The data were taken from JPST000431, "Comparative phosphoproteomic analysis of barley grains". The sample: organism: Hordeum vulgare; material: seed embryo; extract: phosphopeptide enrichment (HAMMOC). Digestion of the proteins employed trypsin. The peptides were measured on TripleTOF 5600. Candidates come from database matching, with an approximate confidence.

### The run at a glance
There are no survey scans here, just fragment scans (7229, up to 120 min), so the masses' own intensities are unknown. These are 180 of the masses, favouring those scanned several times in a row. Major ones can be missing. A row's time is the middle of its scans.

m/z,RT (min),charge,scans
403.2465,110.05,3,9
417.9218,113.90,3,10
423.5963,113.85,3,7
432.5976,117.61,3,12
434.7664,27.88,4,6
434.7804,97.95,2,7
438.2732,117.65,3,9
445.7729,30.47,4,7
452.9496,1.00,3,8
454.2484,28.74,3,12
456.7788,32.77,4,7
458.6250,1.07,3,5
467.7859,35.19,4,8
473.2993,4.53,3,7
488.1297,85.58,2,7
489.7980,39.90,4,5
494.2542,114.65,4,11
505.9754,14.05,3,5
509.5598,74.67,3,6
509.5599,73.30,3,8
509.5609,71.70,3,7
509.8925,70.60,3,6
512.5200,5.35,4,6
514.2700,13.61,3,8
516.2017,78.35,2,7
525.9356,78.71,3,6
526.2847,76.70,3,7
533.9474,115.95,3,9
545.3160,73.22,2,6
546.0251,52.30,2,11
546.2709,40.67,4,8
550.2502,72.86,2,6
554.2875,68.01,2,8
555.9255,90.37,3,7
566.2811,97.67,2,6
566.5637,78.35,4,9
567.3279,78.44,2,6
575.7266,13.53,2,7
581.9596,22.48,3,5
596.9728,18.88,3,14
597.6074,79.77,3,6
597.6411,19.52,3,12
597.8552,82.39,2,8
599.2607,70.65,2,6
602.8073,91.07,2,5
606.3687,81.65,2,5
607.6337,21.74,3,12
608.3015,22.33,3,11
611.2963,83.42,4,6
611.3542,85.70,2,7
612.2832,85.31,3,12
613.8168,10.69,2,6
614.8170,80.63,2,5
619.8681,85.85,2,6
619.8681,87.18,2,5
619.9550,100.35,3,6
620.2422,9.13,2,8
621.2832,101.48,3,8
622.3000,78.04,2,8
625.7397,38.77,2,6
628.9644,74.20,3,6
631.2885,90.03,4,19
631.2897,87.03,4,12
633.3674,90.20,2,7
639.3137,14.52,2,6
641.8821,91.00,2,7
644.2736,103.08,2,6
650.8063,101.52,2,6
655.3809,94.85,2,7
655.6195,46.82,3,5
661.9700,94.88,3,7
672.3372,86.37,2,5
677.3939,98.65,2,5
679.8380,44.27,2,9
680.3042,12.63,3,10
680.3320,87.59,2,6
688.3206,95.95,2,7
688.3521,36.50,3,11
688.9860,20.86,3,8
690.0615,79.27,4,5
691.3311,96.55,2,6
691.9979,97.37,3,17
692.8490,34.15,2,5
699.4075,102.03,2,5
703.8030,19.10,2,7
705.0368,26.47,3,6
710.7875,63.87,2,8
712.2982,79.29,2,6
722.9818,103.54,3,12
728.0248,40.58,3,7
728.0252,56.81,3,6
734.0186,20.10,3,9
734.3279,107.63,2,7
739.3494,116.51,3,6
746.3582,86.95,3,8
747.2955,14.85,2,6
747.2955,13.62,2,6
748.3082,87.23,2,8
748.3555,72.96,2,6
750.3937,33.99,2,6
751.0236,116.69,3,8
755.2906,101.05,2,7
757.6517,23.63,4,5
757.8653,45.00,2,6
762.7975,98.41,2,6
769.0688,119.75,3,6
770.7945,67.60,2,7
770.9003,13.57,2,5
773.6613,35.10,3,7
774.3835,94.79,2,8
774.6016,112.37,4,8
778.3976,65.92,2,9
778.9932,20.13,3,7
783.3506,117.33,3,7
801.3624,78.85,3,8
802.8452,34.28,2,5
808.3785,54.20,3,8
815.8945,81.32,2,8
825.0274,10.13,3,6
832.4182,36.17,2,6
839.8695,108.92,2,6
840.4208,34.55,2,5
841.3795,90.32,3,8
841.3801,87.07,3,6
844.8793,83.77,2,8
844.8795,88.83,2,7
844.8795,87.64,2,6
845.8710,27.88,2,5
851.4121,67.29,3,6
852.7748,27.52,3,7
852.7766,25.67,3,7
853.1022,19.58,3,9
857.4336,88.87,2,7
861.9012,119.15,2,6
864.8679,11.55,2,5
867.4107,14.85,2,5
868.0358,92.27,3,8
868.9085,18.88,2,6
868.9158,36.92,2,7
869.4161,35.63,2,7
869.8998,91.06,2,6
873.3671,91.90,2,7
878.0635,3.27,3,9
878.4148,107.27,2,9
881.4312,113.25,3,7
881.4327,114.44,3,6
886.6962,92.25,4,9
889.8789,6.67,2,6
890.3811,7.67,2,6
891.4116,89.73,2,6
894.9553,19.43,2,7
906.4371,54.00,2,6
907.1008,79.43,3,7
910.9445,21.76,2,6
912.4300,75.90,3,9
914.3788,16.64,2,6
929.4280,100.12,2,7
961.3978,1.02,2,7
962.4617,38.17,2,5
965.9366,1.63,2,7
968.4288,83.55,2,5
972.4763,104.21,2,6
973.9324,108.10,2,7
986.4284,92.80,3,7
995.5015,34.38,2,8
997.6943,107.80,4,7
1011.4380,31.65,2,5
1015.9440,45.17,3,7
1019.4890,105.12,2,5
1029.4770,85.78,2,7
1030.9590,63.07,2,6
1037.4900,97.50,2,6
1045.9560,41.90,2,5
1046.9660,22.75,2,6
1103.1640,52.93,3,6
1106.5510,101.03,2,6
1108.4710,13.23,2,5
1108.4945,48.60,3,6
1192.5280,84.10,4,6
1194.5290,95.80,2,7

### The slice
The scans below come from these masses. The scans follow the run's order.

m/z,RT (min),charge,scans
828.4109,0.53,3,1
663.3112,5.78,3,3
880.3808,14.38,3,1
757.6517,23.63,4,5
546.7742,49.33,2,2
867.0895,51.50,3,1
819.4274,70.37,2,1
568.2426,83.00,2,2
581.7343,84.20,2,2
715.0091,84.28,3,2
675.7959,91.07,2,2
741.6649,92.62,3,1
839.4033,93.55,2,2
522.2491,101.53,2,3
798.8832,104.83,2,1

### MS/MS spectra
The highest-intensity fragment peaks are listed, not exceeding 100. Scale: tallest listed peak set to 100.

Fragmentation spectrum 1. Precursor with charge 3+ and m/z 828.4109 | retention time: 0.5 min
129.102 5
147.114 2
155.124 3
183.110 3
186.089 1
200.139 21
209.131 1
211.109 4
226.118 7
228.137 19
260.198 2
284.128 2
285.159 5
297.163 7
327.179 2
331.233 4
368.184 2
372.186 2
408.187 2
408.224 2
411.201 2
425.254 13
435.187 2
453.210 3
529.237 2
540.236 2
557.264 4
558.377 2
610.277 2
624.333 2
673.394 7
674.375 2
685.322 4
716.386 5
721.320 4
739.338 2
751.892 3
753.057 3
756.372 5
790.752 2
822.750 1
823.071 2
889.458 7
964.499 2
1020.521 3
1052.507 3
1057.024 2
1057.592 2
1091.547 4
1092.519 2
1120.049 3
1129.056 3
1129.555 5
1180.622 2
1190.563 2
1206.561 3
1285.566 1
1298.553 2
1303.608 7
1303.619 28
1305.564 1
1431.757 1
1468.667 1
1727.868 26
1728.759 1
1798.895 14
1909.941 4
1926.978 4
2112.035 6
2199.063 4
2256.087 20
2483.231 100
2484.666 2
Explained peaks: 147.114 [y1 +K], 260.198 [y2 +L], 331.233 [y3 +A], 673.394 [y6 +DQV], 889.458 [y8 +TD], 1020.521 [y9 +M], 1091.547 [y10 +A], 1206.561 [y11 +D], 1303.619 [y12 +P], 751.892 [y14²⁺ +AK], 1727.868 [y16 +PQ], 1798.895 [y17 +A], 1926.978 [y18 +Q], 2112.035 [y20 +GQ], 2199.063 [y21 +S], 2256.087 [y22 +G], 228.137 [b2 +NL], 285.159 [b3 +G], 372.186 [b4 +S], 557.264 [b6 +GQ], 685.322 [b7 +Q], 756.372 [b8 +A], 1052.507 [b11 +PQA], 1180.622 [b12 +K], 129.102 [y1-H2O], 1909.941 [y18-NH3], 1120.049 [y22-NH3²⁺], 211.109 [b2-NH3], 411.201 [b5-H2O], 540.236 [b6-NH3], 739.338 [b8-NH3], 200.139 [a2], 822.750 [p-NH3³⁺], 2483.231 [p], 186.089 [GQ internal], 226.118 [PQ internal], 425.254 [PQAK internal]
Proposed peptides:
#1 NLGSGQQAPQAKPDAMTDDQVALK [almost certain]

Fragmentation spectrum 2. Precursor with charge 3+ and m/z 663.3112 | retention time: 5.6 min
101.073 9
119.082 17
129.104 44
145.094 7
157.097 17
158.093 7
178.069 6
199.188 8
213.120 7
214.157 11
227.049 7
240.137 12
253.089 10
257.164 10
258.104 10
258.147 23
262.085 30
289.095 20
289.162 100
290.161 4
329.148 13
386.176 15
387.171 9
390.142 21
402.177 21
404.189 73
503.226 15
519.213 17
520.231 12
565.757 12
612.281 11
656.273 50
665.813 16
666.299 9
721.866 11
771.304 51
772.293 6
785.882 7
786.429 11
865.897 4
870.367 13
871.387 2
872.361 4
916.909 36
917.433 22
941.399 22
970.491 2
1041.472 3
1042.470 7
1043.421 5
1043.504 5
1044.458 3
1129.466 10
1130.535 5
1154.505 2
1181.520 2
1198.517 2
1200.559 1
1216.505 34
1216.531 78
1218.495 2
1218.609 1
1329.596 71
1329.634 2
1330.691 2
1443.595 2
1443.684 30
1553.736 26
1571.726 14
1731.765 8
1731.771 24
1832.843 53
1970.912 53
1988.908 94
Explained peaks: no assignments
Proposed peptides: unknown

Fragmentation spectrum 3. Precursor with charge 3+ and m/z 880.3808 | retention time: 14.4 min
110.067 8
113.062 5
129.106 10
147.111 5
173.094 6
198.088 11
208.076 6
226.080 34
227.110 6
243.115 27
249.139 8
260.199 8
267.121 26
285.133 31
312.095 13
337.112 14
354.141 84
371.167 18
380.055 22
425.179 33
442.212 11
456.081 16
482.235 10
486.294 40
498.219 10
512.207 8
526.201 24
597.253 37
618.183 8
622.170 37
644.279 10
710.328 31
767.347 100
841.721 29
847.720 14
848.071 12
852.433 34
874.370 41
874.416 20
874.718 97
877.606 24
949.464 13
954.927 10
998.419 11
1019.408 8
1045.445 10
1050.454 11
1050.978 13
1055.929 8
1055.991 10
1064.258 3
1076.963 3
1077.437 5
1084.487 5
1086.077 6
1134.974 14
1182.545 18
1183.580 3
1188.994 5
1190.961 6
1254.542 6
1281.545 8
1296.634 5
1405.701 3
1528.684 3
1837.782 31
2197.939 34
Explained peaks: 147.111 [y1 +K], 260.199 [y2 +L], 486.294 [y4 +PE], 1837.782 [y16], 954.927 [y17²⁺ +A], 998.419 [y18²⁺ +S], 2197.939 [y20 +SD], 1134.974 [y21²⁺ +A], 371.167 [b3 +QNQ], 442.212 [b4 +A], 1077.437 [b20²⁺], 1182.545 [y10-H3PO4], 949.464 [y18-H3PO4²⁺], 226.080 [b2-NH3], 354.141 [b3-NH3], 425.179 [b4-NH3], 512.207 [b5-NH3], 1076.963 [b21-H3PO4²⁺], 847.720 [p-H3PO4³⁺], 874.370 [p-H2O³⁺], 874.718 [p-NH3³⁺], 173.094 [TA internal]
Proposed peptides:
#1 QNQASDSAGSTAQIHMNNMS[Phospho]PELK [highly likely]

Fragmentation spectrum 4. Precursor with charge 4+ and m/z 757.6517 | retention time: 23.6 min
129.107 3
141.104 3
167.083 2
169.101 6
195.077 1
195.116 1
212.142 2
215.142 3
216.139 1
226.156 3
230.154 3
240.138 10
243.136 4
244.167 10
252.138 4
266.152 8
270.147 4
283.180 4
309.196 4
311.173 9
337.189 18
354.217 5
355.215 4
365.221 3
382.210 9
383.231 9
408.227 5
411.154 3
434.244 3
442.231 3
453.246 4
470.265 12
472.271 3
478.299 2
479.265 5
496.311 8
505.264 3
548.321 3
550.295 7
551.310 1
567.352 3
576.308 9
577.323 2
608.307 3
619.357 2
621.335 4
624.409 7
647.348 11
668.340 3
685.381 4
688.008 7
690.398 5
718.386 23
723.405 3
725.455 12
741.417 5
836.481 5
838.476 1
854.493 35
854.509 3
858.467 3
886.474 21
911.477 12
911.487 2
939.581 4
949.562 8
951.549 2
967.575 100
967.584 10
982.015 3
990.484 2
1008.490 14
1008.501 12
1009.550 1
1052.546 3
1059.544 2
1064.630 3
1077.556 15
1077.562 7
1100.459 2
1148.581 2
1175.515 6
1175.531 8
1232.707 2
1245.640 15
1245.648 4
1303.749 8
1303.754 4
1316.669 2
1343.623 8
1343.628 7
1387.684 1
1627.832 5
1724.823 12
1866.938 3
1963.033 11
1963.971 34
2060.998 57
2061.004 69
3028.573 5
Explained peaks: 244.167 [y2 +PK], 470.265 [y4 +PE], 685.381 [y6 +SK], 911.487 [y8 +PE], 1175.531 [y10 +PS[Phospho]], 1343.623 [y12 +PA], 1724.823 [y17], 1963.971 [y20 +PAA], 2061.004 [y21 +P], 243.136 [b2 +LE], 472.271 [b4 +TK], 741.417 [b7 +PAT], 854.493 [b8 +L], 967.584 [b9 +L], 1064.630 [b10 +P], 1232.707 [b12 +PA], 1303.754 [b13 +A], 226.156 [y2-H2O], 1077.556 [y10-H3PO4], 1148.581 [y11-H3PO4], 1245.648 [y12-H3PO4], 1316.669 [y13-H3PO4], 1963.033 [y21-H3PO4], 982.015 [y21-H3PO4²⁺], 551.310 [b5-H2O], 723.405 [b7-H2O], 836.481 [b8-H2O], 949.562 [b9-H2O], 215.142 [a2], 939.581 [a9], 266.152 [PPA internal], 270.147 [PAT internal], 311.173 [AAPA internal], 337.189 [PPAA internal], 382.210 [PAAAA internal], 383.231 [PATL internal], 408.227 [PAAPA internal], 442.231 [PESK internal], 496.311 [PATLL internal]
Proposed peptides:
#1 LETKPATLLPPAAPAAAAPAPS[Phospho]PESKPEPK [almost certain]

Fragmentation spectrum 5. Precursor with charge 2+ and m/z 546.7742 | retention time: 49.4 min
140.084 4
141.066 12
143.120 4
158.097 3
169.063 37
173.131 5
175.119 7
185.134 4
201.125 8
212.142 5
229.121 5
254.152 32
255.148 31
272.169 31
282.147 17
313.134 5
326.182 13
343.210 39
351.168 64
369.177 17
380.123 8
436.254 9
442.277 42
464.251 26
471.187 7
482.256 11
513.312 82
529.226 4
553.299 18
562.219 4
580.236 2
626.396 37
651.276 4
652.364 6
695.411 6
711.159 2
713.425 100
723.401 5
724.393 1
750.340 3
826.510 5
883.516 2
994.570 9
Explained peaks: 175.119 [y1 +R], 272.169 [y2 +P], 343.210 [y3 +A], 442.277 [y4 +V], 513.312 [y5 +A], 626.396 [y6 +L], 713.425 [y7 +S], 826.510 [y8 +I], 380.123 [b3 +[Acetyl]-S[Phospho]GI], 580.236 [b5 +SL], 651.276 [b6 +A], 750.340 [b7 +V], 255.148 [y2-NH3], 326.182 [y3-NH3], 695.411 [y7-H2O], 169.063 [b2-H3PO4], 282.147 [b3-H3PO4], 369.177 [b4-H3PO4], 482.256 [b5-H3PO4], 562.219 [b5-H2O], 553.299 [b6-H3PO4], 652.364 [b7-H3PO4], 723.401 [b8-H3PO4]
Proposed peptides:
#1 [Acetyl]-S[Phospho]GISLAVAPR [almost certain]

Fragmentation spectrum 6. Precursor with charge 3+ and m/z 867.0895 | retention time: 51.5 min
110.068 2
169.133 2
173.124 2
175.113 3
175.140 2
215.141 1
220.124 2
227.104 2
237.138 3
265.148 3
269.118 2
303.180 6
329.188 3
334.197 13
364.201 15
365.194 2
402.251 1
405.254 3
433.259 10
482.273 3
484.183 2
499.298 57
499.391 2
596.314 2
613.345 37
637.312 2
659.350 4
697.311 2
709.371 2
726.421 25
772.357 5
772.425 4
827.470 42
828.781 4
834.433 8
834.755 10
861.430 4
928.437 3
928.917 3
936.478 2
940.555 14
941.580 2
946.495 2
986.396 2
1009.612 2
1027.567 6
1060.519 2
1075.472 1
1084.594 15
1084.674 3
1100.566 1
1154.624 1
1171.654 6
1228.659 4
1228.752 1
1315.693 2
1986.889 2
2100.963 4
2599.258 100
Explained peaks: 303.180 [y2 +QR], 402.251 [y3 +V], 499.298 [y4 +P], 613.345 [y5 +N], 726.421 [y6 +L], 827.470 [y7 +T], 940.555 [y8 +L], 1084.594 [y10 +GS], 1171.654 [y11 +S], 1228.659 [y12 +G], 1315.693 [y13 +S], 433.259 [b4], 659.350 [b6 +PE], 772.425 [b7 +L], 946.495 [b9 +SS], 1986.889 [b21], 2100.963 [b22 +N], 482.273 [y4-NH3], 596.314 [y5-NH3], 1154.624 [y11-NH3], 1075.472 [y22-NH3²⁺], 637.312 [b14-H3PO4²⁺], 169.133 [a2], 834.433 [p-H3PO4³⁺], 2599.258 [p], 227.104 [PE internal], 110.068 [immonium H]
Proposed peptides:
#1 PVHVPELSSGGS[Phospho]GSGSGSLTLNPVQR [more likely than not]
#2 PVHVPELS[Phospho]SGGSGSGSGSLTLNPVQR [less likely]
#3 PVHVPELSS[Phospho]GGSGSGSGSLTLNPVQR [less likely]
Too few site-determining ions to place the modification firmly.

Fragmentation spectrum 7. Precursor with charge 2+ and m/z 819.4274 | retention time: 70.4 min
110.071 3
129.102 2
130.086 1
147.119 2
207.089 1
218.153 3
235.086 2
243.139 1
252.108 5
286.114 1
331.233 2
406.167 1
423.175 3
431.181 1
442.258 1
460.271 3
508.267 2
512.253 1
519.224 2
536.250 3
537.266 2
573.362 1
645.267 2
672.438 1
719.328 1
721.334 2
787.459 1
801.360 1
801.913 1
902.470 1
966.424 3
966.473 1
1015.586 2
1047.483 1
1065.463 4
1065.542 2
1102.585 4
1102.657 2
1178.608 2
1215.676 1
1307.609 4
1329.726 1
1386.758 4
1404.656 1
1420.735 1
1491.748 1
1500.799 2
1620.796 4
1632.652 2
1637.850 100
Explained peaks: 218.153 [y2 +AK], 331.233 [y3 +I], 460.271 [y4 +E], 573.362 [y5 +I], 672.438 [y6 +V], 787.459 [y7 +D], 902.470 [y8 +D], 1015.586 [y9 +L], 1102.585 [y10 +S], 1215.676 [y11 +I], 1329.726 [y12 +N], 1386.758 [y13 +G], 1500.799 [y14 +N], 252.108 [b2 +HN], 423.175 [b4 +GN], 536.250 [b5 +I], 966.424 [b9], 1307.609 [b12 +VIE], 1491.748 [b14 +IA], 129.102 [y1-H2O], 130.086 [y1-NH3], 442.258 [y4-H2O], 235.086 [b2-NH3], 519.224 [b5-NH3], 1047.483 [b10-H2O], 1637.850 [p], 286.114 [NGN internal], 431.181 [SLDD internal], 110.071 [immonium H]
Proposed peptides:
#1 HNGNISLDDVIEIAK [almost certain]

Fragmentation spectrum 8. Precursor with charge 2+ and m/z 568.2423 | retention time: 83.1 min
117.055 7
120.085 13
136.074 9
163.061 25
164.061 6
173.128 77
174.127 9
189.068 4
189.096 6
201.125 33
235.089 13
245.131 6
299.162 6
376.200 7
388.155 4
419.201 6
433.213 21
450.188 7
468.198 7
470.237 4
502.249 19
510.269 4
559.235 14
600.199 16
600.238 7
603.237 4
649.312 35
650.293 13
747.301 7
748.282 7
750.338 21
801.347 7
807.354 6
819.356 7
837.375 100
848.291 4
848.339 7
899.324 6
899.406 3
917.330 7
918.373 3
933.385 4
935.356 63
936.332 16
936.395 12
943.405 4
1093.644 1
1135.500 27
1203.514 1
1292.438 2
Explained peaks: 376.200 [y3 +NSR], 433.213 [y4 +G], 747.301 [y6 +FS[Phospho]], 848.339 [y7 +T], 935.356 [y8 +S], 201.125 [b2 +SI], 245.131 [y2-NH3], 502.249 [y5-H3PO4], 649.312 [y6-H3PO4], 837.375 [y8-H3PO4], 419.201 [y8-H3PO4²⁺], 173.128 [a2], 559.235 [p-H2O²⁺]
Proposed peptides:
#1 SISTFS[Phospho]GNSR [highly likely]

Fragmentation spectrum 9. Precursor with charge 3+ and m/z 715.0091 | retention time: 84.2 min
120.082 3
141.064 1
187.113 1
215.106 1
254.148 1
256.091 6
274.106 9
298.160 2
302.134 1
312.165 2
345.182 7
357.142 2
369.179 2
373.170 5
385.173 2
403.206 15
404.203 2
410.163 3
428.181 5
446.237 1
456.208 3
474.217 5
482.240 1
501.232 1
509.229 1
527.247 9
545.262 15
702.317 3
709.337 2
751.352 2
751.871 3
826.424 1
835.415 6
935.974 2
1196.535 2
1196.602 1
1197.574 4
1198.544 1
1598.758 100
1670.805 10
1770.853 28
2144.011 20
Explained peaks: 403.206 [y5], 702.317 [y8 +PSD], 751.352 [y18²⁺], 1598.758 [y19 +P], 835.415 [y20²⁺ +A], 1770.853 [y21 +T], 274.106 [b3 +ASD], 373.170 [b4 +V], 474.217 [b5 +T], 545.262 [b6 +A], 141.064 [b2-H2O], 256.091 [b3-H2O], 456.208 [b5-H2O], 527.247 [b6-H2O], 709.337 [p-NH3³⁺], 302.134 [SDV internal], 357.142 [PSDG internal]
Proposed peptides:
#1 ASDVTAPGGGALSGGSRPSDGGGGR [highly likely]

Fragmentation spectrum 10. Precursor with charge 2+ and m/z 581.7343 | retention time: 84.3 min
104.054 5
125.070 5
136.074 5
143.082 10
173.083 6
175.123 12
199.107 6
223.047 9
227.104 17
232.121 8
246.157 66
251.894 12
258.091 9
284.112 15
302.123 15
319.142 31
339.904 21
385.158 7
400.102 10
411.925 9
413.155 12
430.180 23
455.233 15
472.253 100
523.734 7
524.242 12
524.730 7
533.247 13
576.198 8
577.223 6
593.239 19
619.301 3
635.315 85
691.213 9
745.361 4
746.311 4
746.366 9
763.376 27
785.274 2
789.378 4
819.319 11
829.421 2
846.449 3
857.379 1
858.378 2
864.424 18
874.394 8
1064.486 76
Explained peaks: 246.157 [y2 +AR], 472.253 [y4 +PE], 635.315 [y5 +Y], 763.376 [y6 +Q], 864.424 [y7 +T], 691.213 [b5], 745.361 [y6-H2O], 430.180 [b4-H3PO4], 593.239 [b5-H3PO4], 199.107 [PE-CO internal], 227.104 [PE internal], 104.054 [immonium M], 136.074 [immonium Y]
Proposed peptides:
#1 S[Phospho]MTQYPEAR [almost certain]

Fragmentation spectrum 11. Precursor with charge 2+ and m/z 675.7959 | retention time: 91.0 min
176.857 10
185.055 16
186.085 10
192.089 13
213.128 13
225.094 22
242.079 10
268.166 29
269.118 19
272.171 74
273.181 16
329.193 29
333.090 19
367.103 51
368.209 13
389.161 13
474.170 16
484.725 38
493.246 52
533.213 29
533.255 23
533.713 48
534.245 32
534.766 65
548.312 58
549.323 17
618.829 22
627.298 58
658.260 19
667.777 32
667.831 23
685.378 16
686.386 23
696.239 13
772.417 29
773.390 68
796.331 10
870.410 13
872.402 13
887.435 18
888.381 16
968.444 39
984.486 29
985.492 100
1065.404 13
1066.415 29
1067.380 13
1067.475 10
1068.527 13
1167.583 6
Explained peaks: 272.171 [y2 +PR], 548.312 [y4 +YI], 685.378 [y5 +H], 772.417 [y6 +S], 887.435 [y7 +D], 984.486 [y8 +P], 186.085 [b2 +NA], 367.103 [b3 +T[Phospho]], 870.410 [y7-NH3]
Proposed peptides:
#1 NAT[Phospho]PDSHYIPR [almost certain]

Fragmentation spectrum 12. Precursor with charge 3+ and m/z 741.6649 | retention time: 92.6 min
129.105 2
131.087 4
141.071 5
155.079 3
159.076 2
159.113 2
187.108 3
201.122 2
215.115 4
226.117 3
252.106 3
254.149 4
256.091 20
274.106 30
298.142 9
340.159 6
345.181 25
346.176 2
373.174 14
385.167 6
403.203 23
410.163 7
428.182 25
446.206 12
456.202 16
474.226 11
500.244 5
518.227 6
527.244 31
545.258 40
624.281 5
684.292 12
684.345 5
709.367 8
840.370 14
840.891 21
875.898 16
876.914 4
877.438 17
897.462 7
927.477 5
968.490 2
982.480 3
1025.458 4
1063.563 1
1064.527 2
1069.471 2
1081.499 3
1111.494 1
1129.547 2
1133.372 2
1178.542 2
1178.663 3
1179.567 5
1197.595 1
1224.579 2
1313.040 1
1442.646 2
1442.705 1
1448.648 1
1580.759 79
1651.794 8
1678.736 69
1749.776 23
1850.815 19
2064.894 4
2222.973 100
Explained peaks: 403.203 [y5], 518.227 [y6 +D], 1678.736 [y19], 1749.776 [y20 +A], 1850.815 [y21 +T], 2064.894 [y23 +DV], 159.076 [b2 +AS], 274.106 [b3 +D], 373.174 [b4 +V], 474.226 [b5 +T], 545.258 [b6 +A], 215.115 [y2-NH3], 684.292 [y8-H3PO4], 1580.759 [y19-H3PO4], 1651.794 [y20-H3PO4], 876.914 [y21-H3PO4²⁺], 256.091 [b3-H2O], 456.202 [b5-H2O], 527.244 [b6-H2O], 345.181 [a4], 2222.973 [p], 201.122 [VT internal]
Proposed peptides:
#1 ASDVTAPGGGALSGGSRPS[Phospho]DGGGGR [less likely]
#2 ASDVTAPGGGALSGGS[Phospho]RPSDGGGGR [less likely]
#3 ASDVTAPGGGALS[Phospho]GGSRPSDGGGGR [less likely]
Too few site-determining ions to place the modification firmly.

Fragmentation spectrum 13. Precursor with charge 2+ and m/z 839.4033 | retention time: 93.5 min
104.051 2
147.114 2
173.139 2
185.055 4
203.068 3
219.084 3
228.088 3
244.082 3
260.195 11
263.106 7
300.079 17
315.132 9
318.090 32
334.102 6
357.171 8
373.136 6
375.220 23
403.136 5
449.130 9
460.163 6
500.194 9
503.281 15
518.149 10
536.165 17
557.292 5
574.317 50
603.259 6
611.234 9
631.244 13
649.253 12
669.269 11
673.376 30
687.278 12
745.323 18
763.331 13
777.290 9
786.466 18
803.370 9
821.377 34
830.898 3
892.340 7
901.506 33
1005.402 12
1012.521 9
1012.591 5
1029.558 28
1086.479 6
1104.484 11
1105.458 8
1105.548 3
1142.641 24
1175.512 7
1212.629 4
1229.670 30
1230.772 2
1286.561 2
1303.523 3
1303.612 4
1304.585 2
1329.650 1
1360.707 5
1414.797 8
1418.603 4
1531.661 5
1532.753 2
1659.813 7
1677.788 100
Explained peaks: 147.114 [y1 +K], 260.195 [y2 +I], 375.220 [y3 +D], 503.281 [y4 +Q], 574.317 [y5 +A], 673.376 [y6 +V], 786.466 [y7 +I], 901.506 [y8 +D], 1029.558 [y9 +Q], 1142.641 [y10 +L], 1229.670 [y11 +S], 1360.707 [y12 +M], 203.068 [b2 +DS], 318.090 [b3 +D], 449.130 [b4 +M], 536.165 [b5 +S], 649.253 [b6 +L], 892.340 [b8 +QD], 1005.402 [b9 +I], 1104.484 [b10 +V], 1175.512 [b11 +A], 1418.603 [b13 +QD], 557.292 [y5-NH3], 1012.521 [y9-NH3], 1212.629 [y11-NH3], 185.055 [b2-H2O], 300.079 [b3-H2O], 518.149 [b5-H2O], 631.244 [b6-H2O], 1086.479 [b10-H2O], 1286.561 [b12-NH3], 830.898 [p-NH3²⁺], 1677.788 [p], 104.051 [immonium M]
Proposed peptides:
#1 DSDMSLQDIVAQDIK [almost certain]

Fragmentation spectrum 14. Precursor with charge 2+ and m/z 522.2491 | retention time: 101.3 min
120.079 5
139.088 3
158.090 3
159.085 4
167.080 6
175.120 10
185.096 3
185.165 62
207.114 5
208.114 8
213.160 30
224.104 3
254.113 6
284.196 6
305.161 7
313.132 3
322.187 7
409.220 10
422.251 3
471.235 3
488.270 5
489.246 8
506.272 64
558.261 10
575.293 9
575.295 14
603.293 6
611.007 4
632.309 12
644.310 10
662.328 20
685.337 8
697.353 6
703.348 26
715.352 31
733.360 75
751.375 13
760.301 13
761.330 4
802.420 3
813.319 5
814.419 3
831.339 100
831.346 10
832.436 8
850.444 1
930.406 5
Explained peaks: 175.120 [y1 +R], 322.187 [y2 +F], 409.220 [y3 +S], 506.272 [y4 +P], 760.301 [y6 +SS[Phospho]], 831.339 [y7 +A], 930.406 [y8 +V], 213.160 [b2 +LV], 284.196 [b3 +A], 158.090 [y1-NH3], 305.161 [y2-NH3], 489.246 [y4-NH3], 575.293 [y5-H3PO4], 662.328 [y6-H3PO4], 733.360 [y7-H3PO4], 832.436 [y8-H3PO4], 185.165 [a2], 120.079 [immonium F]
Proposed peptides:
#1 LVASS[Phospho]PSFR [highly likely]
#2 LVAS[Phospho]SPSFR [less likely]
Too few site-determining ions to place the modification firmly.

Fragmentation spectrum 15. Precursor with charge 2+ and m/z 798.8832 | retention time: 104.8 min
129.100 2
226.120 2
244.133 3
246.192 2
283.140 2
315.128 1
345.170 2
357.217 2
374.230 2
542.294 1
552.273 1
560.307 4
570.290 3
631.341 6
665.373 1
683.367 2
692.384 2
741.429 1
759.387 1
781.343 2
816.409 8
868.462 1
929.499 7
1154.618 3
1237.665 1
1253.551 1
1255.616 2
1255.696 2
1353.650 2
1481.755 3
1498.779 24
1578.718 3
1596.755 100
Explained peaks: 560.307 [y5], 631.341 [y6 +A], 759.387 [y7 +Q], 816.409 [y8 +G], 929.499 [y9 +L], 1353.650 [y13], 1481.755 [y14 +K], 244.133 [b2 +DK], 345.170 [b3 +T], 781.343 [b7], 129.100 [y1-H2O], 357.217 [y3-NH3], 542.294 [y5-H2O], 1154.618 [y12-H3PO4], 692.384 [y14-H3PO4²⁺], 226.120 [b2-H2O], 570.290 [b6-H3PO4], 683.367 [b7-H3PO4], 868.462 [b9-H3PO4], 1596.755 [p], 315.128 [GEQ internal]
Proposed peptides:
#1 DKTGS[Phospho]VLGQAGEQVK [highly likely]

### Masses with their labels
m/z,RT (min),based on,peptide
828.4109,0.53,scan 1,NLGSGQQAPQAKPDAMTDDQVALK
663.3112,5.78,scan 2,unlabelled
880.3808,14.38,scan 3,QNQASDSAGSTAQIHMNNMS[Phospho]PELK
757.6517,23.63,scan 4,LETKPATLLPPAAPAAAAPAPS[Phospho]PESKPEPK
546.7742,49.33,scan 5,[Acetyl]-S[Phospho]GISLAVAPR
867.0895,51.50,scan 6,PVHVPELSSGGS[Phospho]GSGSGSLTLNPVQR (site uncertain)
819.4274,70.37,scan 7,HNGNISLDDVIEIAK
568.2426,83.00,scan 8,SISTFS[Phospho]GNSR
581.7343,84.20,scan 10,S[Phospho]MTQYPEAR
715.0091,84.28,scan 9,ASDVTAPGGGALSGGSRPSDGGGGR
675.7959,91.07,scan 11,NAT[Phospho]PDSHYIPR
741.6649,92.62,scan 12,ASDVTAPGGGALSGGSRPS[Phospho]DGGGGR (site uncertain)
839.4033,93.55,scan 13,DSDMSLQDIVAQDIK
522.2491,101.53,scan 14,LVASS[Phospho]PSFR (site uncertain)
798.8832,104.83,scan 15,DKTGS[Phospho]VLGQAGEQVK